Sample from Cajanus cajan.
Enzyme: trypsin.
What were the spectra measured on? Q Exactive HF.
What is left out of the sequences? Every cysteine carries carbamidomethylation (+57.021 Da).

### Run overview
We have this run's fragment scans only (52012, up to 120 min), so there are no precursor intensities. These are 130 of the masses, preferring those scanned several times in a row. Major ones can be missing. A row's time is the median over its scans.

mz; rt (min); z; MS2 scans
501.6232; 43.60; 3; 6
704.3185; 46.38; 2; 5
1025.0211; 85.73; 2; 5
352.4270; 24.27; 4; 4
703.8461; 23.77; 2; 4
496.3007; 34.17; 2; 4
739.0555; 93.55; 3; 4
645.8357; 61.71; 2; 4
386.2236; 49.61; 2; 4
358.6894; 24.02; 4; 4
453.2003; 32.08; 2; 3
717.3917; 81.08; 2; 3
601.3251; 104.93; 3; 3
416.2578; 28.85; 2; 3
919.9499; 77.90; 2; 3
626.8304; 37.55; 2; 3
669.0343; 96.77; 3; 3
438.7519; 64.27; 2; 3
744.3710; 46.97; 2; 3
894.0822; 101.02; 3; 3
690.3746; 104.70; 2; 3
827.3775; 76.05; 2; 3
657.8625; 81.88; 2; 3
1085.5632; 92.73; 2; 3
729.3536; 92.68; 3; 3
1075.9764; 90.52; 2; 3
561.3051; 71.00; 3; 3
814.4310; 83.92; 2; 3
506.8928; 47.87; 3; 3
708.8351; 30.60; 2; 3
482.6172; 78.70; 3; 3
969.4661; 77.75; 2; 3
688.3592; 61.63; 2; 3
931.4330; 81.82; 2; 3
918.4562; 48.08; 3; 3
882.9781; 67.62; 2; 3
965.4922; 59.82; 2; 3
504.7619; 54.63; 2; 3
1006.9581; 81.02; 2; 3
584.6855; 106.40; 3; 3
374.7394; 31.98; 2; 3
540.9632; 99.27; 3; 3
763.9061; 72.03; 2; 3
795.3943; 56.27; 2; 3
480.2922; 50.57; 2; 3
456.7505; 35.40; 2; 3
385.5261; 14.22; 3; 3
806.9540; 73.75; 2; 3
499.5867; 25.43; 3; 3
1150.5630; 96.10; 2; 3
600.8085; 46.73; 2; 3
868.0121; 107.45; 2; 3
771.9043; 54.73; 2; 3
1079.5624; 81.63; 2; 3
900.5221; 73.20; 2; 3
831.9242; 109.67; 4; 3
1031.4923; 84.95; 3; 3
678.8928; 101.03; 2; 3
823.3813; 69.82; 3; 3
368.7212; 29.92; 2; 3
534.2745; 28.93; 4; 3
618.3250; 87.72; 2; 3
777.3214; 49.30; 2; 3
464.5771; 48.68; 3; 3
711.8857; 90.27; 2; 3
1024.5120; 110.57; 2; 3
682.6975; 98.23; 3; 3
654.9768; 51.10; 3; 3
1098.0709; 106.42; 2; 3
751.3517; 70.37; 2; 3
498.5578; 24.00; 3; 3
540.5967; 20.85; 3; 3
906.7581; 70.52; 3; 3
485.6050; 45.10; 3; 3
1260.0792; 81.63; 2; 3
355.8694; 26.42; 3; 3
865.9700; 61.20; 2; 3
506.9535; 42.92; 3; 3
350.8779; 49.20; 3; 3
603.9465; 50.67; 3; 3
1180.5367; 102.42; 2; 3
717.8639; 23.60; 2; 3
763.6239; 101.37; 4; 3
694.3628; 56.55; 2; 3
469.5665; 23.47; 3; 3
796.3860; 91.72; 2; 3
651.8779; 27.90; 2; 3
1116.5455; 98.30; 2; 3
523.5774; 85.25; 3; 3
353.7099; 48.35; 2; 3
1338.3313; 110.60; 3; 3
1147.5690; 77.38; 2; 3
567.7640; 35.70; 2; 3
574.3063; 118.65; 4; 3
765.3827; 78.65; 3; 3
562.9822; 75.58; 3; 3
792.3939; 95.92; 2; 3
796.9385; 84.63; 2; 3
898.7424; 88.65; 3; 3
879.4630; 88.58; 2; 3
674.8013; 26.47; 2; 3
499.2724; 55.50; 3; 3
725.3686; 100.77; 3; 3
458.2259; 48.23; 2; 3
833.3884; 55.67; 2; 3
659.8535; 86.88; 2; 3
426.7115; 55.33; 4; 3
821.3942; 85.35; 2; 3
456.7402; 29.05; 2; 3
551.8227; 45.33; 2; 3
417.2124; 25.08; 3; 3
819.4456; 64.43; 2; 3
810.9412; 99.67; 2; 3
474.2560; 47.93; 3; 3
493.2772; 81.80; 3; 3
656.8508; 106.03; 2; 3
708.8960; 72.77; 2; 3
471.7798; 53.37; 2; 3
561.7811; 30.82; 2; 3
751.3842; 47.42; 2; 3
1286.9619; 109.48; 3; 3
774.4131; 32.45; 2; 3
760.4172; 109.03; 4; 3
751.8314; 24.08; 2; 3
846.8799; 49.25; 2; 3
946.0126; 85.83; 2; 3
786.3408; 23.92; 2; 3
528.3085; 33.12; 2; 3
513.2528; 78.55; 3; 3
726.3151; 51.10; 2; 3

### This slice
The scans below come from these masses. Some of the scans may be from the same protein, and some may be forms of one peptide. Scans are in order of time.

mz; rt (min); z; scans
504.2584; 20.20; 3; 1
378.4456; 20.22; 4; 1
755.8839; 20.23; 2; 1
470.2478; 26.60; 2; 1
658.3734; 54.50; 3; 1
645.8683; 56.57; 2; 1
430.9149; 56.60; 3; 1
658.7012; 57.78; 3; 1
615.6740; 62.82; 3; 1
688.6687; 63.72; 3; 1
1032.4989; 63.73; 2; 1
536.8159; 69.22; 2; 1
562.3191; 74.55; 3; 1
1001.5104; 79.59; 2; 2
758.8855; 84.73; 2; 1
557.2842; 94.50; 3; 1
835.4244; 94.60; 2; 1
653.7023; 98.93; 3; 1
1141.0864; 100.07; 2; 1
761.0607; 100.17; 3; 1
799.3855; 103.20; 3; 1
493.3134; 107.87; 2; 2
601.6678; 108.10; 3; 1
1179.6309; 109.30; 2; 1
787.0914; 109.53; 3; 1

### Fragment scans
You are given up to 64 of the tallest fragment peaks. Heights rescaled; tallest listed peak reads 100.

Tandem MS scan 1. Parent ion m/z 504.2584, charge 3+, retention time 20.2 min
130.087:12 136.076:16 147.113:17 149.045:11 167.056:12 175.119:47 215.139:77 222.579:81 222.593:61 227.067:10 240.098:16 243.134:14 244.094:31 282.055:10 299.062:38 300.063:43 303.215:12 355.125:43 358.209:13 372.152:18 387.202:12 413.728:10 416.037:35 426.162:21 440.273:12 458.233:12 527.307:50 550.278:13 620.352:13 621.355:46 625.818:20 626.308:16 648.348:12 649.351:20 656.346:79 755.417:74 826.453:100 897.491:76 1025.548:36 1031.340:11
Best match: LEQDQAAVESHKR
Match probability: 99%
Source protein: acetyl-CoA C-acyltransferase (KK1_011941, A0A151TF80)
Identified fragments:
130.087 12 ?
136.076 16 ?
147.113 17 ?
149.045 11 ?
167.056 12 ?
175.119 47 y1
215.139 77 a2
222.579 81 ?
222.593 61 ?
227.067 10 ?
240.098 16 ?
243.134 14 b2
244.094 31 internal QD
282.055 10 ?
299.062 38 ?
300.063 43 ?
303.215 12 y2
355.125 43 ?
358.209 13 ?
372.152 18 internal QDQ
387.202 12 ?
413.728 10 y7^2
416.037 35 ?
426.162 21 ?
440.273 12 y3
458.233 12 ?
527.307 50 y4
550.278 13 ?
620.352 13 ?
621.355 46 ?
625.818 20 y11-18^2
626.308 16 y11-17^2
648.348 12 ?
649.351 20 ?
656.346 79 y5
755.417 74 y6
826.453 100 y7
897.491 76 y8
1025.548 36 y9
1031.340 11 ?

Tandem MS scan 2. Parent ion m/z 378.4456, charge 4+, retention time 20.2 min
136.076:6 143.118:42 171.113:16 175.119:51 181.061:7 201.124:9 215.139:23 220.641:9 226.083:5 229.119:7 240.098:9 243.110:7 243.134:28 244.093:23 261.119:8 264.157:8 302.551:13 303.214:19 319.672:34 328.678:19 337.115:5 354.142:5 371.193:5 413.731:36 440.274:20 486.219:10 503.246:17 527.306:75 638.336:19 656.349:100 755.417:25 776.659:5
Same neutral mass as scan 1, in a different charge state and at about the same time. The peaks in common include scan 1's b2, y1, y2, y3, y4, y5, y6 and y7^2.
Best match: LEQDQAAVESHKR
Match probability: 99%
Source protein: acetyl-CoA C-acyltransferase (KK1_011941, A0A151TF80)
Identified fragments:
136.076 6 ?
143.118 42 internal AV-28
171.113 16 internal AV
175.119 51 y1
181.061 7 ?
201.124 9 internal VE-28
215.139 23 a2
220.641 9 y3^2
226.083 5 ?
229.119 7 internal VE
240.098 9 ?
243.110 7 ?
243.134 28 b2
244.093 23 internal QD
261.119 8 ?
264.157 8 y4^2
302.551 13 ?
303.214 19 y2
319.672 34 y5-18^2
328.678 19 y5^2
337.115 5 ?
354.142 5 internal ESH
371.193 5 b3
413.731 36 y7^2
440.274 20 y3
486.219 10 b4
503.246 17 ?
527.306 75 y4
638.336 19 y5-18
656.349 100 y5
755.417 25 y6
776.659 5 ?

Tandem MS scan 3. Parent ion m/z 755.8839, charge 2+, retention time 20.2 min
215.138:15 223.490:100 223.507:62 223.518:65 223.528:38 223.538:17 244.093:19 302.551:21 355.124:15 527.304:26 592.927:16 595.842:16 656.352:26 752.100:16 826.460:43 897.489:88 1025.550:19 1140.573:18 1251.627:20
The same neutral mass as scan 1, in a different charge state and at about the same time. Shared peaks include that scan's y4, y5, y7, y8 and y9.
Best match: LEQDQAAVESHKR
Match probability: 99%
Source protein: acetyl-CoA C-acyltransferase (KK1_011941, A0A151TF80)
Identified fragments:
215.138 15 a2
223.490 100 ?
223.507 62 ?
223.518 65 ?
223.528 38 ?
223.538 17 ?
244.093 19 ?
302.551 21 ?
355.124 15 ?
527.304 26 y4
592.927 16 ?
595.842 16 ?
656.352 26 y5
752.100 16 ?
826.460 43 y7
897.489 88 y8
1025.550 19 y9
1140.573 18 y10
1251.627 20 ?

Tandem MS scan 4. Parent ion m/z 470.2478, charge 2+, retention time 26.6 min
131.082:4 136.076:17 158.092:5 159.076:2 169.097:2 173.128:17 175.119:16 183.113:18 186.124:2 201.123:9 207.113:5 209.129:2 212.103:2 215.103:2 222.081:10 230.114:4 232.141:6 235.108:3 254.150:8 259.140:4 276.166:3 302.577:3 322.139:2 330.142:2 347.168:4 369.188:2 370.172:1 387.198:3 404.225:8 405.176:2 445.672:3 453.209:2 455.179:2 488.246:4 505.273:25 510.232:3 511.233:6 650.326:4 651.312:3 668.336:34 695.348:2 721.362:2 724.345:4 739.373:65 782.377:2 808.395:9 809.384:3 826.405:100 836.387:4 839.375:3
Best match: ISAYTQTR
Match probability: 99%
Source protein: glutathione transferase (KK1_010067, A0A151TUS7)
Identified fragments:
131.082 4 internal SA-28
136.076 17 imm(Y)
158.092 5 y1-17
159.076 2 internal SA
169.097 2 ?
173.128 17 a2
175.119 16 y1
183.113 18 b2-18
186.124 2 ?
201.123 9 b2
207.113 5 internal AY-28
209.129 2 ?
212.103 2 internal TQ-18
215.103 2 ?
222.081 10 ?
230.114 4 internal TQ
232.141 6 ?
235.108 3 internal AY
254.150 8 b3-18
259.140 4 y2-17
276.166 3 y2
302.577 3 ?
322.139 2 internal SAY
330.142 2 ?
347.168 4 ?
369.188 2 ?
370.172 1 ?
387.198 3 y3-17
404.225 8 y3
405.176 2 ?
445.672 3 ?
453.209 2 ?
455.179 2 ?
488.246 4 y4-17
505.273 25 y4
510.232 3 ?
511.233 6 ?
650.326 4 y5-18
651.312 3 y5-17
668.336 34 y5
695.348 2 ?
721.362 2 y6-18
724.345 4 ?
739.373 65 y6
782.377 2 ?
808.395 9 y7-18
809.384 3 y7-17
826.405 100 y7
836.387 4 ?
839.375 3 ?

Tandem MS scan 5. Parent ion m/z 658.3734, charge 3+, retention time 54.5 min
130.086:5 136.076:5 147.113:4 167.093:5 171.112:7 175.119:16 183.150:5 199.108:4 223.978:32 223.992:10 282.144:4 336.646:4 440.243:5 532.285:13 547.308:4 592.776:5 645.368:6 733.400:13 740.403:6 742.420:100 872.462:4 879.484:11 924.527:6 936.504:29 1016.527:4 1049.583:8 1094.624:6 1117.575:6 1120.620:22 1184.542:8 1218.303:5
Best match: KVNVNGGAIALGHPLGATGAR
Match probability: 90%
Source protein: acetyl-CoA C-acyltransferase (KK1_011941, A0A151TF80)
Identified fragments:
130.086 5 ?
136.076 5 ?
147.113 4 ?
167.093 5 ?
171.112 7 internal LG
175.119 16 y1
183.150 5 ?
199.108 4 ?
223.978 32 ?
223.992 10 ?
282.144 4 ?
336.646 4 ?
440.243 5 y9^2
532.285 13 y6
547.308 4 ?
592.776 5 ?
645.368 6 y7
733.400 13 ?
740.403 6 b8
742.420 100 y8
872.462 4 ?
879.484 11 y9
924.527 6 b10
936.504 29 y10
1016.527 4 ?
1049.583 8 y11
1094.624 6 b12
1117.575 6 ?
1120.620 22 y12
1184.542 8 ?
1218.303 5 ?

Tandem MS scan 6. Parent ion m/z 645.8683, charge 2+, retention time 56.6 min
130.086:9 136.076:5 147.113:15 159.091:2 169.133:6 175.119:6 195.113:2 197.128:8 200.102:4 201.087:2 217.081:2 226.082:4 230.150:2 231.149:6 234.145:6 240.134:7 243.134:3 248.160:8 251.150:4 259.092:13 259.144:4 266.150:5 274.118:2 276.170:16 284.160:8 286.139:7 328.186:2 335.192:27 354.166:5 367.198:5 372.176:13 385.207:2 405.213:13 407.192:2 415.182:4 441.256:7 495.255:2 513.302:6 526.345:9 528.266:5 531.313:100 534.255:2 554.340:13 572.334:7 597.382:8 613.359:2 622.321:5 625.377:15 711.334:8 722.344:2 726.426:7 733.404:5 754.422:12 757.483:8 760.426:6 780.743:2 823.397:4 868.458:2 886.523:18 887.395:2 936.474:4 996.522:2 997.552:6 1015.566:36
Best match: FKEEIIPVSTK
Match probability: 99%
Source protein: acetyl-CoA C-acyltransferase (KK1_011941, A0A151TF80)
Identified fragments:
130.086 9 y1-17
136.076 5 ?
147.113 15 y1
159.091 2 ?
169.133 6 internal PV-28
175.119 6 ?
195.113 2 ?
197.128 8 internal PV
200.102 4 ?
201.087 2 ?
217.081 2 ?
226.082 4 ?
230.150 2 y2-18
231.149 6 ?
234.145 6 ?
240.134 7 ?
243.134 3 internal EI
248.160 8 y2
251.150 4 ?
259.092 13 internal EE
259.144 4 b2-17
266.150 5 internal PVS-18
274.118 2 ?
276.170 16 b2
284.160 8 internal PVS
286.139 7 ?
328.186 2 ?
335.192 27 y3
354.166 5 internal EEI-18
367.198 5 ?
372.176 13 internal EEI
385.207 2 internal PVST
405.213 13 b3
407.192 2 ?
415.182 4 ?
441.256 7 ?
495.255 2 ?
513.302 6 y5-18
526.345 9 ?
528.266 5 ?
531.313 100 y5
534.255 2 b4
554.340 13 ?
572.334 7 y10^2
597.382 8 ?
613.359 2 ?
622.321 5 ?
625.377 15 ?
711.334 8 ?
722.344 2 ?
726.426 7 ?
733.404 5 ?
754.422 12 ?
757.483 8 y7
760.426 6 b6
780.743 2 ?
823.397 4 ?
868.458 2 ?
886.523 18 y8
887.395 2 ?
936.474 4 ?
996.522 2 ?
997.552 6 y9-18
1015.566 36 y9

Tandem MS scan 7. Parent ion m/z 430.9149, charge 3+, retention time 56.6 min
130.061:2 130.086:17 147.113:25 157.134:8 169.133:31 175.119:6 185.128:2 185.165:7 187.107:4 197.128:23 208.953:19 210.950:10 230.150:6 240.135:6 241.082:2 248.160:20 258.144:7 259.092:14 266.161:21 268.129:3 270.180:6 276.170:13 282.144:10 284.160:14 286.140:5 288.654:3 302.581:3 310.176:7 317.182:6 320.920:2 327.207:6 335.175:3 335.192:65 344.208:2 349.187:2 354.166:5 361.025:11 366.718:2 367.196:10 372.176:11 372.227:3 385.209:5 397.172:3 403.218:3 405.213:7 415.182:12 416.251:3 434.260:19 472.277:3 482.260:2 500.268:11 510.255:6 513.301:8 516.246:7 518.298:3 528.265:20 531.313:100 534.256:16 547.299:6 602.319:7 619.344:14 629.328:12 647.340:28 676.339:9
The same neutral mass as scan 6, in a different charge state and at about the same time. Shared peaks include that scan's b2, b3, b4, y1, y2, y3 and y5.
Best match: FKEEIIPVSTK
Match probability: 99%
Source protein: acetyl-CoA C-acyltransferase (KK1_011941, A0A151TF80)
Identified fragments:
130.061 2 ?
130.086 17 y1-17
147.113 25 y1
157.134 8 ?
169.133 31 internal PV-28
175.119 6 ?
185.128 2 ?
185.165 7 ?
187.107 4 internal VS
197.128 23 internal PV
208.953 19 ?
210.950 10 ?
230.150 6 y2-18
240.135 6 internal KE-18
241.082 2 internal EE-18
248.160 20 y2
258.144 7 internal KE
259.092 14 internal EE
266.161 21 y5^2
268.129 3 ?
270.180 6 ?
276.170 13 b2
282.144 10 ?
284.160 14 internal PVS
286.140 5 ?
288.654 3 ?
302.581 3 ?
310.176 7 ?
317.182 6 y3-18
320.920 2 ?
327.207 6 ?
335.175 3 ?
335.192 65 y3
344.208 2 ?
349.187 2 ?
354.166 5 internal EEI-18
361.025 11 ?
366.718 2 ?
367.196 10 ?
372.176 11 internal EEI
372.227 3 ?
385.209 5 internal PVST
397.172 3 ?
403.218 3 ?
405.213 7 b3
415.182 12 ?
416.251 3 y4-18
434.260 19 y4
472.277 3 ?
482.260 2 ?
500.268 11 internal KEEI
510.255 6 ?
513.301 8 y5-18
516.246 7 b4-18
518.298 3 ?
528.265 20 ?
531.313 100 y5
534.256 16 b4
547.299 6 ?
602.319 7 ?
619.344 14 a5
629.328 12 b5-18
647.340 28 b5
676.339 9 ?

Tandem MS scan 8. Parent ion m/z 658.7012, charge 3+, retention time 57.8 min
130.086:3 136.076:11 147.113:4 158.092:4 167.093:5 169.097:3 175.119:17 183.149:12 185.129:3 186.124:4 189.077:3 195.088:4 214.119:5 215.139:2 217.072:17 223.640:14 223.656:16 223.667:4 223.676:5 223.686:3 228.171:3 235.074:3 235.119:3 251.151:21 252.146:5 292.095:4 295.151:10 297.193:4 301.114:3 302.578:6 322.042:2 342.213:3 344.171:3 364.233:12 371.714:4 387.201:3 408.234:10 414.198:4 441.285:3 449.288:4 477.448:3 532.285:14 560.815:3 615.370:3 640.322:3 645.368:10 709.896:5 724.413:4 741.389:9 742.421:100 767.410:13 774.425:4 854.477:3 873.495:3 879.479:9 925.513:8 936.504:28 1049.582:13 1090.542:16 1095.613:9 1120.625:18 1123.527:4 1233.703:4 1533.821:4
Relative to scan 5, this peptide measures about 0.98 Da heavier. Shared peaks include scan 5's y1, y6, y7, y8, y9, y10, y11 and y12. Shifted by that mass: that scan's b8 to 741.389, b10 to 925.513, b12 to 1095.613.
Best match: KVNVN(+0.98)GGAIALGHPLGATGAR
Match probability: 99%
Source protein: acetyl-CoA C-acyltransferase (KK1_011941, A0A151TF80)
Identified fragments:
130.086 3 ?
136.076 11 ?
147.113 4 ?
158.092 4 y1-17
167.093 5 internal GH-28
169.097 3 ?
175.119 17 y1
183.149 12 ?
185.129 3 internal AI
186.124 4 internal VN-28
189.077 3 ?
195.088 4 internal GH
214.119 5 internal VN
215.139 2 ?
217.072 17 ?
223.640 14 ?
223.656 16 ?
223.667 4 ?
223.676 5 ?
223.686 3 ?
228.171 3 b2
235.074 3 ?
235.119 3 internal HP
251.151 21 ?
252.146 5 ?
292.095 4 ?
295.151 10 ?
297.193 4 ?
301.114 3 internal N(+0.98)GGA
302.578 6 ?
322.042 2 ?
342.213 3 b3
344.171 3 ?
364.233 12 ?
371.714 4 y8^2
387.201 3 y4-17
408.234 10 ?
414.198 4 ?
441.285 3 b4
449.288 4 ?
477.448 3 ?
532.285 14 y6
560.815 3 y12^2
615.370 3 ?
640.322 3 ?
645.368 10 y7
709.896 5 y16^2
724.413 4 y8-18
741.389 9 b8
742.421 100 y8
767.410 13 y17^2
774.425 4 ?
854.477 3 b9
873.495 3 ?
879.479 9 y9
925.513 8 b10
936.504 28 y10
1049.582 13 y11
1090.542 16 ?
1095.613 9 b12
1120.625 18 y12
1123.527 4 ?
1233.703 4 y13
1533.821 4 y17

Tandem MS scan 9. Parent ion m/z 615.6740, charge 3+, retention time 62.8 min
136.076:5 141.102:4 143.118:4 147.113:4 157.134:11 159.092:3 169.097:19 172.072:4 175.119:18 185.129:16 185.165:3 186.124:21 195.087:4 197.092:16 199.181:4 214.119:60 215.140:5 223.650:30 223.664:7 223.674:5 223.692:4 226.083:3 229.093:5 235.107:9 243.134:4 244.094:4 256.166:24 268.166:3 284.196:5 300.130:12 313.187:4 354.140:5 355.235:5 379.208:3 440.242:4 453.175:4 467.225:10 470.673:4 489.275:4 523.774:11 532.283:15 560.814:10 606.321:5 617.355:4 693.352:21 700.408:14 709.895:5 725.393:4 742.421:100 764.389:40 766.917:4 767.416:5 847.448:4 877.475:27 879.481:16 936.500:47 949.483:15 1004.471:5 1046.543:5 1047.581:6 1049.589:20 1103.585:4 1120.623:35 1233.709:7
Relative to scan 5, this peptide measures about 128.10 Da lighter. Shared peaks include scan 5's y1, y6, y8, y9, y9^2, y10, y11 and y12.
Best match: VNVNGGAIALGHPLGATGAR
Match probability: 99%
Source protein: acetyl-CoA C-acyltransferase (KK1_011941, A0A151TF80)
Identified fragments:
136.076 5 ?
141.102 4 ?
143.118 4 ?
147.113 4 ?
157.134 11 internal AI-28
159.092 3 ?
169.097 19 ?
172.072 4 internal NG
175.119 18 y1
185.129 16 internal AI
185.165 3 ?
186.124 21 a2
195.087 4 internal GH
197.092 16 b2-17
199.181 4 ?
214.119 60 b2
215.140 5 ?
223.650 30 ?
223.664 7 ?
223.674 5 ?
223.692 4 ?
226.083 3 ?
229.093 5 internal NGG
235.107 9 ?
243.134 4 ?
244.094 4 ?
256.166 24 internal AIA
268.166 3 internal PLG
284.196 5 ?
300.130 12 internal NGGA
313.187 4 b3
354.140 5 ?
355.235 5 internal IALG
379.208 3 internal ALGH
440.242 4 y9^2
453.175 4 ?
467.225 10 b5-17
470.673 4 ?
489.275 4 ?
523.774 11 ?
532.283 15 y6
560.814 10 y12^2
606.321 5 ?
617.355 4 y13^2
693.352 21 ?
700.408 14 ?
709.895 5 y16^2
725.393 4 b8
742.421 100 y8
764.389 40 ?
766.917 4 y17^2
767.416 5 y17^2 iso1
847.448 4 ?
877.475 27 ?
879.481 16 y9
936.500 47 y10
949.483 15 ?
1004.471 5 ?
1046.543 5 ?
1047.581 6 ?
1049.589 20 y11
1103.585 4 b12
1120.623 35 y12
1233.709 7 y13

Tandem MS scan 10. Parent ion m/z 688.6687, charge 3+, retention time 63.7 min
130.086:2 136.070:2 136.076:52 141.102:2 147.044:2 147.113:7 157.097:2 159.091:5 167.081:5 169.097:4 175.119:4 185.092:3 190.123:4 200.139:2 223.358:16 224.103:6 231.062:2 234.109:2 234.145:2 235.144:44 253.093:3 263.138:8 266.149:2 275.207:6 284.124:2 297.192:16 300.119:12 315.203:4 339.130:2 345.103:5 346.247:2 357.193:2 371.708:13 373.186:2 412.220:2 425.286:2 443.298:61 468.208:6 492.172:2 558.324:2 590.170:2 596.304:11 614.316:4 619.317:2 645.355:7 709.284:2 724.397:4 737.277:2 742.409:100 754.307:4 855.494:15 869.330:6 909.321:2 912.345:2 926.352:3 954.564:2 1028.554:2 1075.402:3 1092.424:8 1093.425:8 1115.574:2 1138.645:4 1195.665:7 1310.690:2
Best match: YVDDNFDGPSVIPSDPAKK
Match probability: 99%
Source protein: glutathione transferase (KK1_010067, A0A151TUS7)
Identified fragments:
130.086 2 y1-17
136.070 2 ?
136.076 52 imm(Y)
141.102 2 internal PA-28
147.044 2 ?
147.113 7 y1
157.097 2 internal PS-28
159.091 5 ?
167.081 5 internal PS-18
169.097 4 internal PA
175.119 4 ?
185.092 3 internal PS
190.123 4 ?
200.139 2 internal AK
223.358 16 ?
224.103 6 ?
231.062 2 internal DD
234.109 2 ?
234.145 2 ?
235.144 44 a2
253.093 3 ?
263.138 8 b2
266.149 2 ?
275.207 6 y2
284.124 2 internal DPA
297.192 16 internal PAK
300.119 12 internal PSD
315.203 4 ?
339.130 2 ?
345.103 5 internal DDN
346.247 2 y3
357.193 2 ?
371.708 13 y7^2
373.186 2 ?
412.220 2 internal DPAK
425.286 2 y4-18
443.298 61 y4
468.208 6 internal PSDPA
492.172 2 internal DDNF
558.324 2 y5
590.170 2 ?
596.304 11 internal PSDPAK
614.316 4 ?
619.317 2 ?
645.355 7 y6
709.284 2 ?
724.397 4 y7-18
737.277 2 b6-17
742.409 100 y7
754.307 4 b6
855.494 15 y8
869.330 6 b7
909.321 2 b8-17
912.345 2 ?
926.352 3 b8
954.564 2 y9
1028.554 2 ?
1075.402 3 ?
1092.424 8 b10-18
1093.425 8 b10-18 iso1
1115.574 2 ?
1138.645 4 y11
1195.665 7 y12
1310.690 2 y13

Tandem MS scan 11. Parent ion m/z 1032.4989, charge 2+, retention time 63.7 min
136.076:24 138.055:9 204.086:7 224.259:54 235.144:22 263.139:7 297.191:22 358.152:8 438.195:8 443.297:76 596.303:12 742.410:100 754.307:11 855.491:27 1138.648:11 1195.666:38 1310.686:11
Same neutral mass as scan 10, in a different charge state and at about the same time. The peaks in common include scan 10's b2, b6, y4, y7, y8, y11, y12 and y13.
Best match: YVDDNFDGPSVIPSDPAKK
Match probability: 90%
Source protein: glutathione transferase (KK1_010067, A0A151TUS7)
Identified fragments:
136.076 24 imm(Y)
138.055 9 ?
204.086 7 ?
224.259 54 ?
235.144 22 a2
263.139 7 b2
297.191 22 internal PAK
358.152 8 ?
438.195 8 ?
443.297 76 y4
596.303 12 internal PSDPAK
742.410 100 y7
754.307 11 b6
855.491 27 y8
1138.648 11 y11
1195.666 38 y12
1310.686 11 y13

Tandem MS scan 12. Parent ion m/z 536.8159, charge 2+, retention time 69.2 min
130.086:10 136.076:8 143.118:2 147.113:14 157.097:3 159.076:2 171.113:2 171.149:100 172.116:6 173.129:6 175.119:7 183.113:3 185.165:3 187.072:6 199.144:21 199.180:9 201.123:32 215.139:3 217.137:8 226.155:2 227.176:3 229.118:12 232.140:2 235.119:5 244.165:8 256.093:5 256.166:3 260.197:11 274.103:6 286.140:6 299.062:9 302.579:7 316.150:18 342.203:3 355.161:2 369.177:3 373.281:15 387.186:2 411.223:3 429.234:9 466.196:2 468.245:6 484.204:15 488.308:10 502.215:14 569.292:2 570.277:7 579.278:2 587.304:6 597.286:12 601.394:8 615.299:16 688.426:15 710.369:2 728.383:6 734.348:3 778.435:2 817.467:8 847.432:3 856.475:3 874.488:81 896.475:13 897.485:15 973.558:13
Best match: VVGESIDLIK
Match probability: 99%
Source protein: glutathione transferase (KK1_010067, A0A151TUS7)
Identified fragments:
130.086 10 y1-17
136.076 8 ?
143.118 2 ?
147.113 14 y1
157.097 3 internal VG
159.076 2 internal GE-28
171.113 2 ?
171.149 100 a2
172.116 6 ?
173.129 6 internal SI-28
175.119 7 ?
183.113 3 internal SI-18
185.165 3 ?
187.072 6 internal GE
199.144 21 b2
199.180 9 internal LI-28
201.123 32 internal SI
215.139 3 ?
217.137 8 ?
226.155 2 ?
227.176 3 internal LI
229.118 12 internal ID
232.140 2 ?
235.119 5 ?
244.165 8 ?
256.093 5 internal GES-18
256.166 3 b3
260.197 11 y2
274.103 6 internal GES
286.140 6 internal VGE
299.062 9 ?
302.579 7 ?
316.150 18 internal SID
342.203 3 internal IDL
355.161 2 ?
369.177 3 ?
373.281 15 y3
387.186 2 internal GESI
411.223 3 ?
429.234 9 y8-17^2
466.196 2 ?
468.245 6 ?
484.204 15 ?
488.308 10 y4
502.215 14 ?
569.292 2 ?
570.277 7 ?
579.278 2 ?
587.304 6 ?
597.286 12 ?
601.394 8 y5
615.299 16 ?
688.426 15 y6
710.369 2 ?
728.383 6 ?
734.348 3 ?
778.435 2 ?
817.467 8 y7
847.432 3 ?
856.475 3 y8-18
874.488 81 y8
896.475 13 ?
897.485 15 ?
973.558 13 y9

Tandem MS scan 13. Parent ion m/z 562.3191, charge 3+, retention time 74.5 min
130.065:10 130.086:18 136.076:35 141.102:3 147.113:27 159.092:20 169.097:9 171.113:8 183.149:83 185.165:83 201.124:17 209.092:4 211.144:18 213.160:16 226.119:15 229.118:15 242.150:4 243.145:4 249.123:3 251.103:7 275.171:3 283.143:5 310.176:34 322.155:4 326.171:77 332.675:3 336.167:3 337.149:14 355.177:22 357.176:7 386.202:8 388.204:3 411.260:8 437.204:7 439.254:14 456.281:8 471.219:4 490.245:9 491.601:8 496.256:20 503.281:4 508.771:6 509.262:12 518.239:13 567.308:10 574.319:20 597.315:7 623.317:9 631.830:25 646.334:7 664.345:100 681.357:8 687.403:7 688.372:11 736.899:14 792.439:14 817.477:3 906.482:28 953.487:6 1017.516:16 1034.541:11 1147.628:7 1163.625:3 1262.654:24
Best match: LVPIDLQNKPAWYK
Match probability: 99%
Source protein: glutathione transferase (KK1_010067, A0A151TUS7)
Identified fragments:
130.065 10 ?
130.086 18 y1-17
136.076 35 imm(Y)
141.102 3 internal PA-28
147.113 27 y1
159.092 20 imm(W)
169.097 9 internal PA
171.113 8 ?
183.149 83 internal PI-28
185.165 83 a2
201.124 17 internal ID-28
209.092 4 ?
211.144 18 internal PI
213.160 16 b2
226.119 15 ?
229.118 15 internal ID
242.150 4 internal LQ
243.145 4 internal NK
249.123 3 ?
251.103 7 ?
275.171 3 ?
283.143 5 ?
310.176 34 y2
322.155 4 ?
326.171 77 internal PID
332.675 3 y5^2
336.167 3 ?
337.149 14 ?
355.177 22 internal PAW
357.176 7 internal DLQ
386.202 8 ?
388.204 3 ?
411.260 8 ?
437.204 7 ?
439.254 14 internal PIDL
456.281 8 ?
471.219 4 internal DLQN
490.245 9 ?
491.601 8 y12^3
496.256 20 y3
503.281 4 ?
508.771 6 ?
509.262 12 y8-17^2
518.239 13 internal PAWY
567.308 10 ?
574.319 20 y9^2
597.315 7 ?
623.317 9 y10-17^2
631.830 25 y10^2
646.334 7 ?
664.345 100 y5
681.357 8 internal PIDLQN
687.403 7 ?
688.372 11 y11^2
736.899 14 y12^2
792.439 14 y6
817.477 3 ?
906.482 28 y7
953.487 6 ?
1017.516 16 y8-17
1034.541 11 y8
1147.628 7 y9
1163.625 3 ?
1262.654 24 y10

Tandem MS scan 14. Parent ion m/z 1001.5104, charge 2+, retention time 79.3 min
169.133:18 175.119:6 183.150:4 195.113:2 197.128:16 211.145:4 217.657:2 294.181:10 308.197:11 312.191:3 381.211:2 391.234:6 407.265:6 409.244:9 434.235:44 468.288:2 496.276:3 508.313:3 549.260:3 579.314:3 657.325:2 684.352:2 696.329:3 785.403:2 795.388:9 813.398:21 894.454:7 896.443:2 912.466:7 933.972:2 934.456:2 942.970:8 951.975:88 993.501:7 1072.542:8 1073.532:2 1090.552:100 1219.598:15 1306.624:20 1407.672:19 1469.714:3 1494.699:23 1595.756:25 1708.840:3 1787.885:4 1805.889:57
Best match: VPPLTSTSEPPSLFDGTTR
Match probability: 99%
Source protein: glutathione transferase (KK1_010067, A0A151TUS7)
Identified fragments:
169.133 18 a2
175.119 6 y1
183.150 4 internal PL-28
195.113 2 internal PP
197.128 16 b2
211.145 4 internal PL
217.657 2 ?
294.181 10 b3
308.197 11 internal PPL
312.191 3 internal PLT
381.211 2 ?
391.234 6 ?
407.265 6 b4
409.244 9 internal PPLT
434.235 44 y4
468.288 2 ?
496.276 3 internal PPLTS
508.313 3 b5
549.260 3 y5
579.314 3 ?
657.325 2 internal PPSLFD
684.352 2 ?
696.329 3 y6
785.403 2 ?
795.388 9 ?
813.398 21 ?
894.454 7 b9-18
896.443 2 y8
912.466 7 b9
933.972 2 ?
934.456 2 ?
942.970 8 y18-18^2
951.975 88 y18^2
993.501 7 y9
1072.542 8 y10-18
1073.532 2 y10-17
1090.552 100 y10
1219.598 15 y11
1306.624 20 y12
1407.672 19 y13
1469.714 3 ?
1494.699 23 y14
1595.756 25 y15
1708.840 3 y16
1787.885 4 y17-18
1805.889 57 y17

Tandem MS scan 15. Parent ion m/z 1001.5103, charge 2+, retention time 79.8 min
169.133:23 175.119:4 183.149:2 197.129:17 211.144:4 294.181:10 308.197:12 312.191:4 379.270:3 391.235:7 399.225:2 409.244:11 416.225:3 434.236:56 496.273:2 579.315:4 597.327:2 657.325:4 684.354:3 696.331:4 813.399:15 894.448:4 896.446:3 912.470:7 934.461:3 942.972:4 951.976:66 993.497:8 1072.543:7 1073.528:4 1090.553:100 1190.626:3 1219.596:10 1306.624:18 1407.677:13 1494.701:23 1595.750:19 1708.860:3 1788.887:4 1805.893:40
The same precursor as scan 14. Recurring here: that scan's y10, y11, y12, y13, y14, y15, y17 and y18^2.
Best match: VPPLTSTSEPPSLFDGTTR
Match probability: 99%
Source protein: glutathione transferase (KK1_010067, A0A151TUS7)
Identified fragments:
169.133 23 a2
175.119 4 y1
183.149 2 internal PL-28
197.129 17 b2
211.144 4 internal PL
294.181 10 b3
308.197 12 internal PPL
312.191 4 internal PLT
379.270 3 ?
391.235 7 ?
399.225 2 internal PLTS
409.244 11 internal PPLT
416.225 3 y4-18
434.236 56 y4
496.273 2 internal PPLTS
579.315 4 ?
597.327 2 internal PPLTST
657.325 4 internal PPSLFD
684.354 3 ?
696.331 4 y6
813.399 15 ?
894.448 4 b9-18
896.446 3 y8
912.470 7 b9
934.461 3 ?
942.972 4 y18-18^2
951.976 66 y18^2
993.497 8 y9
1072.543 7 y10-18
1073.528 4 y10-17
1090.553 100 y10
1190.626 3 ?
1219.596 10 y11
1306.624 18 y12
1407.677 13 y13
1494.701 23 y14
1595.750 19 y15
1708.860 3 ?
1788.887 4 ?
1805.893 40 y17

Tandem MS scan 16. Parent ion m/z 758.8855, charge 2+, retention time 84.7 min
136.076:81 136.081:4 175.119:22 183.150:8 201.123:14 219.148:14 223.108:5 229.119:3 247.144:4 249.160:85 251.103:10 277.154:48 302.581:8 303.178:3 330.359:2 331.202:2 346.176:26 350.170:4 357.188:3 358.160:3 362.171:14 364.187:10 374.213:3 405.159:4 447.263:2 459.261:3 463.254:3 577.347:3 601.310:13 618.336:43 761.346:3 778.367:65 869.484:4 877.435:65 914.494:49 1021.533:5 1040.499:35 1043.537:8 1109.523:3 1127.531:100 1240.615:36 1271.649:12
Best match: LYISYVCPFAQR
Match probability: 99%
Source protein: glutathione transferase (KK1_010067, A0A151TUS7)
Identified fragments:
136.076 81 imm(Y)
136.081 4 ?
175.119 22 y1
183.150 8 ?
201.123 14 internal IS
219.148 14 ?
223.108 5 internal SY-28
229.119 3 ?
247.144 4 ?
249.160 85 a2
251.103 10 internal SY
277.154 48 b2
302.581 8 ?
303.178 3 y2
330.359 2 ?
331.202 2 ?
346.176 26 internal YIS-18
350.170 4 internal SYV
357.188 3 y3-17
358.160 3 ?
362.171 14 ?
364.187 10 internal YIS
374.213 3 y3
405.159 4 internal CPF
447.263 2 ?
459.261 3 b4-18
463.254 3 internal ISYV
577.347 3 ?
601.310 13 y5-17
618.336 43 y5
761.346 3 y6-17
778.367 65 y6
869.484 4 ?
877.435 65 y7
914.494 49 ?
1021.533 5 ?
1040.499 35 y8
1043.537 8 ?
1109.523 3 y9-18
1127.531 100 y9
1240.615 36 y10
1271.649 12 ?

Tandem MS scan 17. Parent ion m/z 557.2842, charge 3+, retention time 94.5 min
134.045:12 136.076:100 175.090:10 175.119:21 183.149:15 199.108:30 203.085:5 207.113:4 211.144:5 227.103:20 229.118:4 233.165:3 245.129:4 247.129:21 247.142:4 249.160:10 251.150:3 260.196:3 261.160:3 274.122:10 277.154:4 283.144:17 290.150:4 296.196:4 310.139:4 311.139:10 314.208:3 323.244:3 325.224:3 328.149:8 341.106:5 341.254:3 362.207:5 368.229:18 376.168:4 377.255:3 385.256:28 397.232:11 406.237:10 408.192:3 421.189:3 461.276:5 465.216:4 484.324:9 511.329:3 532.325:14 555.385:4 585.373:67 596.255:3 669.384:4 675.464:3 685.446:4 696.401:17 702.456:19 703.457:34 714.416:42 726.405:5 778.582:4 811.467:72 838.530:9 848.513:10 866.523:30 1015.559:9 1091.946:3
Best match: MAAFYAGFPETVPLR
Match probability: 99%
Source protein: acetyl-CoA C-acyltransferase (KK1_011941, A0A151TF80)
Identified fragments:
134.045 12 ?
136.076 100 imm(Y)
175.090 10 a2
175.119 21 y1
183.149 15 internal PL-28
199.108 30 internal PE-28
203.085 5 b2
207.113 4 ?
211.144 5 internal PL
227.103 20 internal PE
229.118 4 ?
233.165 3 ?
245.129 4 internal FP
247.129 21 ?
247.142 4 ?
249.160 10 ?
251.150 3 ?
260.196 3 ?
261.160 3 ?
274.122 10 b3
277.154 4 ?
283.144 17 internal FY-28
290.150 4 internal AAF
296.196 4 ?
310.139 4 internal PET-18
311.139 10 internal FY
314.208 3 ?
323.244 3 ?
325.224 3 ?
328.149 8 internal PET
341.106 5 ?
341.254 3 ?
362.207 5 ?
368.229 18 y3-17
376.168 4 ?
377.255 3 ?
385.256 28 y3
397.232 11 y7-18^2
406.237 10 y7^2
408.192 3 ?
421.189 3 b4
461.276 5 ?
465.216 4 ?
484.324 9 y4
511.329 3 ?
532.325 14 ?
555.385 4 ?
585.373 67 y5
596.255 3 ?
669.384 4 ?
675.464 3 ?
685.446 4 ?
696.401 17 y6-18
702.456 19 ?
703.457 34 ?
714.416 42 y6
726.405 5 ?
778.582 4 ?
811.467 72 y7
838.530 9 ?
848.513 10 ?
866.523 30 ?
1015.559 9 y9
1091.946 3 ?

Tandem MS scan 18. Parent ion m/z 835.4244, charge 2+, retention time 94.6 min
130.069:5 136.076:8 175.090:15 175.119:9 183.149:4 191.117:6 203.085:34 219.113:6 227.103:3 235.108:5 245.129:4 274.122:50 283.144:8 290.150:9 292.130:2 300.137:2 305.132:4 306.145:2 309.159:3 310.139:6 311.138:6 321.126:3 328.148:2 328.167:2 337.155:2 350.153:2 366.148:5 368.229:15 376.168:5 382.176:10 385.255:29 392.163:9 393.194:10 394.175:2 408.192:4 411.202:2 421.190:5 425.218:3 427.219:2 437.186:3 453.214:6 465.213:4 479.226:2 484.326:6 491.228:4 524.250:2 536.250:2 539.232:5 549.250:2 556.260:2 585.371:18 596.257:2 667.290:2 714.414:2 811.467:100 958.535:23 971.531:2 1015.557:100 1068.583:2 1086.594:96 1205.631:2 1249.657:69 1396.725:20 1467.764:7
The same neutral mass as scan 17, at another charge and at about the same time. Recurring here: that scan's b4, y1, y3, y4, y5, y6, y7 and y9.
Best match: MAAFYAGFPETVPLR
Match probability: 99%
Source protein: acetyl-CoA C-acyltransferase (KK1_011941, A0A151TF80)
Identified fragments:
130.069 5 ?
136.076 8 imm(Y)
175.090 15 a2
175.119 9 y1
183.149 4 ?
191.117 6 internal AF-28
203.085 34 b2
219.113 6 internal AF
227.103 3 internal PE
235.108 5 internal YA
245.129 4 internal FP
274.122 50 b3
283.144 8 internal FY-28
290.150 9 internal AAF
292.130 2 internal YAG
300.137 2 ?
305.132 4 ?
306.145 2 ?
309.159 3 ?
310.139 6 internal PET-18
311.138 6 internal FY
321.126 3 ?
328.148 2 internal PET
328.167 2 ?
337.155 2 ?
350.153 2 ?
366.148 5 ?
368.229 15 y3-17
376.168 5 ?
382.176 10 internal AFY
385.255 29 y3
392.163 9 ?
393.194 10 a4
394.175 2 ?
408.192 4 ?
411.202 2 ?
421.190 5 b4
425.218 3 ?
427.219 2 internal PETV
437.186 3 ?
453.214 6 internal AAFY
465.213 4 ?
479.226 2 ?
484.326 6 y4
491.228 4 ?
524.250 2 ?
536.250 2 ?
539.232 5 ?
549.250 2 ?
556.260 2 ?
585.371 18 y5
596.257 2 ?
667.290 2 ?
714.414 2 y6
811.467 100 y7
958.535 23 y8
971.531 2 ?
1015.557 100 y9
1068.583 2 y10-18
1086.594 96 y10
1205.631 2 ?
1249.657 69 y11
1396.725 20 y12
1467.764 7 y13

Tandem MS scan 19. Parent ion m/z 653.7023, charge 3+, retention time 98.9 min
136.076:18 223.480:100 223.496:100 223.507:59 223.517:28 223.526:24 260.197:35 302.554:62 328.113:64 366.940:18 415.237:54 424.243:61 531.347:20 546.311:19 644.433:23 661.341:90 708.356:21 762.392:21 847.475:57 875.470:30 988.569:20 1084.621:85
Best match: RGGFKDTLPDDLLATVLK
Match probability: 90%
Source protein: acetyl-CoA C-acyltransferase (KK1_011941, A0A151TF80)
Identified fragments:
136.076 18 ?
223.480 100 ?
223.496 100 ?
223.507 59 ?
223.517 28 ?
223.526 24 ?
260.197 35 y2
302.554 62 ?
328.113 64 internal PDD
366.940 18 ?
415.237 54 ?
424.243 61 ?
531.347 20 y5
546.311 19 b5
644.433 23 y6
661.341 90 b6
708.356 21 ?
762.392 21 b7
847.475 57 a8
875.470 30 b8
988.569 20 ?
1084.621 85 y10

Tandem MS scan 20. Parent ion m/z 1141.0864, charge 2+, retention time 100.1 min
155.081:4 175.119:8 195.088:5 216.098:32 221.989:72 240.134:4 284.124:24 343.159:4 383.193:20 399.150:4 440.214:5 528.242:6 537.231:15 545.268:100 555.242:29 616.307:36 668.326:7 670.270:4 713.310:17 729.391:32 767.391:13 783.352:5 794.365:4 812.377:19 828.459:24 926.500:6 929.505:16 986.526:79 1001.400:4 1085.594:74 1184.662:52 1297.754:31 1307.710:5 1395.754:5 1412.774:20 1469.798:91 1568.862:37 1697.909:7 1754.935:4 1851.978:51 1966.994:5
Best match: TNVDPGEVGDIVVGTVLAPGSER
Match probability: 99%
Source protein: acetyl-CoA C-acyltransferase (KK1_011941, A0A151TF80)
Identified fragments:
155.081 4 internal PG
175.119 8 y1
195.088 5 ?
216.098 32 b2
221.989 72 ?
240.134 4 ?
284.124 24 internal PGE
343.159 4 internal GEVG
383.193 20 internal PGEV
399.150 4 internal DPGE
440.214 5 internal PGEVG
528.242 6 y5-17
537.231 15 ?
545.268 100 y5
555.242 29 internal PGEVGD
616.307 36 y6
668.326 7 ?
670.270 4 ?
713.310 17 b7
729.391 32 y7
767.391 13 ?
783.352 5 ?
794.365 4 b8-18
812.377 19 b8
828.459 24 y8
926.500 6 y19^2
929.505 16 y9
986.526 79 y10
1001.400 4 ?
1085.594 74 y11
1184.662 52 y12
1297.754 31 y13
1307.710 5 ?
1395.754 5 y14-17
1412.774 20 y14
1469.798 91 y15
1568.862 37 y16
1697.909 7 y17
1754.935 4 y18
1851.978 51 y19
1966.994 5 y20

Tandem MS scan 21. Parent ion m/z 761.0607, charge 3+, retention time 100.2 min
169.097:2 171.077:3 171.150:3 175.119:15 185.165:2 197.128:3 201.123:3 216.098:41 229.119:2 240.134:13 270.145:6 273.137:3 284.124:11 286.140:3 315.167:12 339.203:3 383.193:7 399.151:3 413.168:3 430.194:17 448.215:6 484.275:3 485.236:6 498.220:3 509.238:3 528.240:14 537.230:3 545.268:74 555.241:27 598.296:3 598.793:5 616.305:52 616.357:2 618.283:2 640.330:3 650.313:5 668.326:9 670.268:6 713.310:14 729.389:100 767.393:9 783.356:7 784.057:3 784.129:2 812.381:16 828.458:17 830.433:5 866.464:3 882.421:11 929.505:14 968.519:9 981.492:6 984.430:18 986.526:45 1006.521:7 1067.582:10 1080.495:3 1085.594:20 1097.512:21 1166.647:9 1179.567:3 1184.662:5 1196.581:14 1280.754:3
Same neutral mass as scan 20, in a different charge state and at about the same time. Shared peaks include that scan's y5, y6, y7, y8, y9, y10, y11 and y12.
Best match: TNVDPGEVGDIVVGTVLAPGSER
Match probability: 99%
Source protein: acetyl-CoA C-acyltransferase (KK1_011941, A0A151TF80)
Identified fragments:
169.097 2 internal AP
171.077 3 ?
171.150 3 ?
175.119 15 y1
185.165 2 ?
197.128 3 ?
201.123 3 internal TV
216.098 41 b2
229.119 2 internal EV
240.134 13 ?
270.145 6 ?
273.137 3 y5^2
284.124 11 internal PGE
286.140 3 internal GEV
315.167 12 b3
339.203 3 internal LAPG
383.193 7 internal PGEV
399.151 3 internal DPGE
413.168 3 b4-17
430.194 17 b4
448.215 6 y4
484.275 3 ?
485.236 6 ?
498.220 3 ?
509.238 3 b5-18
528.240 14 y5-17
537.230 3 ?
545.268 74 y5
555.241 27 internal PGEVGD
598.296 3 y6-18
598.793 5 ?
616.305 52 y6
616.357 2 ?
618.283 2 ?
640.330 3 ?
650.313 5 ?
668.326 9 ?
670.268 6 ?
713.310 14 b7
729.389 100 y7
767.393 9 ?
783.356 7 ?
784.057 3 ?
784.129 2 ?
812.381 16 b8
828.458 17 y8
830.433 5 ?
866.464 3 ?
882.421 11 ?
929.505 14 y9
968.519 9 y10-18
981.492 6 ?
984.430 18 b10
986.526 45 y10
1006.521 7 ?
1067.582 10 y11-18
1080.495 3 b11-17
1085.594 20 y11
1097.512 21 b11
1166.647 9 y12-18
1179.567 3 ?
1184.662 5 y12
1196.581 14 b12
1280.754 3 ?

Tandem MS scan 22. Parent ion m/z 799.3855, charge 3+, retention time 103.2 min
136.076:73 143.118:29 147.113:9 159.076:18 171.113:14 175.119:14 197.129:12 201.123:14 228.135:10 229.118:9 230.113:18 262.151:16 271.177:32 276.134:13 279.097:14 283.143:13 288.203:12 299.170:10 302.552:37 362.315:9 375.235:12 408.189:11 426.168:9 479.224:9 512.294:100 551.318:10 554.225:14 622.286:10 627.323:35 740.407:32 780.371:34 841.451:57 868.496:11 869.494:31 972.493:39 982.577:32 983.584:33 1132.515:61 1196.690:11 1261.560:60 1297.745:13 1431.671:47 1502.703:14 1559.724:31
Best match: AGFYDIGIGAGLECMTLDHISR
Match probability: 99%
Source protein: acetyl-CoA C-acyltransferase (KK1_011941, A0A151TF80)
Identified fragments:
136.076 73 imm(Y)
143.118 29 internal IG-28
147.113 9 ?
159.076 18 ?
171.113 14 internal IG
175.119 14 y1
197.129 12 ?
201.123 14 internal IS
228.135 10 internal GIG
229.118 9 internal DI
230.113 18 ?
262.151 16 y2
271.177 32 ?
276.134 13 b3
279.097 14 internal YD
283.143 13 ?
288.203 12 ?
299.170 10 internal GIGA
302.552 37 ?
362.315 9 ?
375.235 12 y3
408.189 11 ?
426.168 9 internal FYD
479.224 9 ?
512.294 100 y4
551.318 10 ?
554.225 14 b5
622.286 10 y10-18^2
627.323 35 y5
740.407 32 y6
780.371 34 y14^2
841.451 57 y7
868.496 11 ?
869.494 31 ?
972.493 39 y8
982.577 32 ?
983.584 33 ?
1132.515 61 y9
1196.690 11 ?
1261.560 60 y10
1297.745 13 ?
1431.671 47 y12
1502.703 14 y13
1559.724 31 y14

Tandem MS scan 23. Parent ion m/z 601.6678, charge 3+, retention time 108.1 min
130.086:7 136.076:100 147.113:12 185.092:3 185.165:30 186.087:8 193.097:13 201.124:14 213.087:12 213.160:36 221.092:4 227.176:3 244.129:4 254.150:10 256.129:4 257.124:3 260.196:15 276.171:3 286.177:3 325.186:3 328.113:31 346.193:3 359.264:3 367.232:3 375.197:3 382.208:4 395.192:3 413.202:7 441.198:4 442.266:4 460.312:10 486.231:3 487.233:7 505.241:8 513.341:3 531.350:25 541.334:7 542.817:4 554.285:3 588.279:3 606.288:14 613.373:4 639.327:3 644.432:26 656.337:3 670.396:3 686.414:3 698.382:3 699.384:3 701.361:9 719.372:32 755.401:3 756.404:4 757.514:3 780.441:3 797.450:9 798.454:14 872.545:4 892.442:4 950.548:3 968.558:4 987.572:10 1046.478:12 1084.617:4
Compared with scan 19, the neutral mass is about 156.10 Da lighter. The peaks in common include that scan's y2, y5, y6 and y10. Moved by the same mass: scan 19's b6 to 505.241 (b5 here), b7 to 606.288 (b6 here), b8 to 719.372 (b7 here).
Best match: GGFKDTLPDDLLATVLK
Match probability: 99%
Source protein: acetyl-CoA C-acyltransferase (KK1_011941, A0A151TF80)
Identified fragments:
130.086 7 y1-17
136.076 100 ?
147.113 12 y1
185.092 3 ?
185.165 30 ?
186.087 8 ?
193.097 13 ?
201.124 14 ?
213.087 12 ?
213.160 36 ?
221.092 4 ?
227.176 3 ?
244.129 4 ?
254.150 10 ?
256.129 4 ?
257.124 3 ?
260.196 15 y2
276.171 3 ?
286.177 3 internal LAT
325.186 3 ?
328.113 31 internal PDD
346.193 3 ?
359.264 3 y3
367.232 3 ?
375.197 3 ?
382.208 4 ?
395.192 3 ?
413.202 7 ?
441.198 4 internal LPDD
442.266 4 ?
460.312 10 y4
486.231 3 ?
487.233 7 b5-18
505.241 8 b5
513.341 3 y5-18
531.350 25 y5
541.334 7 ?
542.817 4 y10^2
554.285 3 internal PDDLL
588.279 3 b6-18
606.288 14 b6
613.373 4 ?
639.327 3 ?
644.432 26 y6
656.337 3 ?
670.396 3 ?
686.414 3 ?
698.382 3 ?
699.384 3 ?
701.361 9 b7-18
719.372 32 b7
755.401 3 ?
756.404 4 ?
757.514 3 y7
780.441 3 ?
797.450 9 ?
798.454 14 ?
872.545 4 y8
892.442 4 ?
950.548 3 ?
968.558 4 ?
987.572 10 y9
1046.478 12 b10
1084.617 4 y10

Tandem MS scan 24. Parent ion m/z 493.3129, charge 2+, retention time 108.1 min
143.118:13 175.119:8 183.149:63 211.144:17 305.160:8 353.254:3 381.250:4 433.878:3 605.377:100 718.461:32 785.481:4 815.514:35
Best match: GLPILGIFR
Match probability: 99%
Source protein: acetyl-CoA C-acyltransferase (KK1_011941, A0A151TF80)
Identified fragments:
143.118 13 a2
175.119 8 y1
183.149 63 internal LP-28
211.144 17 internal LP
305.160 8 y2-17
353.254 3 a4
381.250 4 b4
433.878 3 ?
605.377 100 y5
718.461 32 y6
785.481 4 ?
815.514 35 y7

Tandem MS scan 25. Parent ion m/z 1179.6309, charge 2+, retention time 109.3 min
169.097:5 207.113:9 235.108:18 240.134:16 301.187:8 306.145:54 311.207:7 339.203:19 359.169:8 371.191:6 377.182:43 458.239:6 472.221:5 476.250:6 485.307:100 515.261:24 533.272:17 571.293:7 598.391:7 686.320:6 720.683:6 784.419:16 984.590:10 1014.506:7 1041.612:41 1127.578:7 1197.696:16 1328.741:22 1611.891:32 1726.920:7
Best match: SFAAVGVDPSVMGVGPAFAIPAAVK
Match probability: 99%
Source protein: acetyl-CoA C-acyltransferase (KK1_011941, A0A151TF80)
Identified fragments:
169.097 5 internal PA
207.113 9 a2
235.108 18 b2
240.134 16 internal PAA
301.187 8 ?
306.145 54 b3
311.207 7 ?
339.203 19 internal PAAV
359.169 8 b4-18
371.191 6 internal VGVD
377.182 43 b4
458.239 6 b5-18
472.221 5 internal PSVMG
476.250 6 b5
485.307 100 y5
515.261 24 b6-18
533.272 17 b6
571.293 7 internal PSVMGV
598.391 7 y6
686.320 6 ?
720.683 6 ?
784.419 16 ?
984.590 10 y10
1014.506 7 ?
1041.612 41 y11
1127.578 7 ?
1197.696 16 y13
1328.741 22 y14
1611.891 32 y17
1726.920 7 y18

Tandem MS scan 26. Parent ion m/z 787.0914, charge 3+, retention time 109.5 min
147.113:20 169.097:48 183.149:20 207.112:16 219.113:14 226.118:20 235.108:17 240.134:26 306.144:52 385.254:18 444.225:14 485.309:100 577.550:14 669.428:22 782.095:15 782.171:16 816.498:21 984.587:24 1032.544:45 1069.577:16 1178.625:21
Best match: SFAAVGVDPSVMGVGPAFAIPAAVK picked at isotope +1
Match probability: 90%
Source protein: acetyl-CoA C-acyltransferase (KK1_011941, A0A151TF80)
Identified fragments:
147.113 20 y1
169.097 48 internal PA
183.149 20 ?
207.112 16 a2
219.113 14 internal FA
226.118 20 internal GPA
235.108 17 b2
240.134 26 internal PAA
306.144 52 b3
385.254 18 ?
444.225 14 ?
485.309 100 y5
577.550 14 ?
669.428 22 y7
782.095 15 ?
782.171 16 ?
816.498 21 y8
984.587 24 y10
1032.544 45 ?
1069.577 16 ?
1178.625 21 ?

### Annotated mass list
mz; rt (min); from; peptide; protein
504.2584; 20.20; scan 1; LEQDQAAVESHKR; acetyl-CoA C-acyltransferase (A0A151TF80)
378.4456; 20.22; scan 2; LEQDQAAVESHKR; acetyl-CoA C-acyltransferase (A0A151TF80)
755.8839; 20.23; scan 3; LEQDQAAVESHKR; acetyl-CoA C-acyltransferase (A0A151TF80)
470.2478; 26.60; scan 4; ISAYTQTR; glutathione transferase (A0A151TUS7)
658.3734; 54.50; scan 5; KVNVNGGAIALGHPLGATGAR; acetyl-CoA C-acyltransferase (A0A151TF80)
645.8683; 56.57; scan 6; FKEEIIPVSTK; acetyl-CoA C-acyltransferase (A0A151TF80)
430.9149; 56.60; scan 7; FKEEIIPVSTK; acetyl-CoA C-acyltransferase (A0A151TF80)
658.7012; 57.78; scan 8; KVNVN(+0.98)GGAIALGHPLGATGAR; acetyl-CoA C-acyltransferase (A0A151TF80)
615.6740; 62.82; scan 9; VNVNGGAIALGHPLGATGAR; acetyl-CoA C-acyltransferase (A0A151TF80)
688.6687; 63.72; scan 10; YVDDNFDGPSVIPSDPAKK; glutathione transferase (A0A151TUS7)
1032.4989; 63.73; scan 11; YVDDNFDGPSVIPSDPAKK; glutathione transferase (A0A151TUS7)
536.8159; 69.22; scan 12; VVGESIDLIK; glutathione transferase (A0A151TUS7)
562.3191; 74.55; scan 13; LVPIDLQNKPAWYK; glutathione transferase (A0A151TUS7)
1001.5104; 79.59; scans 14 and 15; VPPLTSTSEPPSLFDGTTR; glutathione transferase (A0A151TUS7)
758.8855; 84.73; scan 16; LYISYVCPFAQR; glutathione transferase (A0A151TUS7)
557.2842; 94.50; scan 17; MAAFYAGFPETVPLR; acetyl-CoA C-acyltransferase (A0A151TF80)
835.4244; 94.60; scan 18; MAAFYAGFPETVPLR; acetyl-CoA C-acyltransferase (A0A151TF80)
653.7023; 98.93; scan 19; RGGFKDTLPDDLLATVLK; acetyl-CoA C-acyltransferase (A0A151TF80)
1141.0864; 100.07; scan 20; TNVDPGEVGDIVVGTVLAPGSER; acetyl-CoA C-acyltransferase (A0A151TF80)
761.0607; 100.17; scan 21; TNVDPGEVGDIVVGTVLAPGSER; acetyl-CoA C-acyltransferase (A0A151TF80)
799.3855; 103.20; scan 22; AGFYDIGIGAGLECMTLDHISR; acetyl-CoA C-acyltransferase (A0A151TF80)
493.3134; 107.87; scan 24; GLPILGIFR; acetyl-CoA C-acyltransferase (A0A151TF80)
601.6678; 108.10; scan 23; GGFKDTLPDDLLATVLK; acetyl-CoA C-acyltransferase (A0A151TF80)
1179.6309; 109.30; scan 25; SFAAVGVDPSVMGVGPAFAIPAAVK; acetyl-CoA C-acyltransferase (A0A151TF80)
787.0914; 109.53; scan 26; SFAAVGVDPSVMGVGPAFAIPAAVK picked at isotope +1; acetyl-CoA C-acyltransferase (A0A151TF80)

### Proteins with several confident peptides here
- Scans 1, 2, 3, 5, 6, 7, 8, 9, 17, 18, 19, 20, 21, 22, 23, 24, 25 and 26: 11 peptides of acetyl-CoA C-acyltransferase (KK1_011941, A0A151TF80). These scans cover residues 71-88, 94-116, 122-136, 158-179, 216-228, 238-248, 317-350 and 385-405 of its 444 residues.
- Scans 4, 10, 11, 12, 13, 14, 15 and 16: 6 peptides of glutathione transferase (KK1_010067, A0A151TUS7). These scans cover residues 25-55, 71-84, 102-130 and 226-233 of its 259 residues.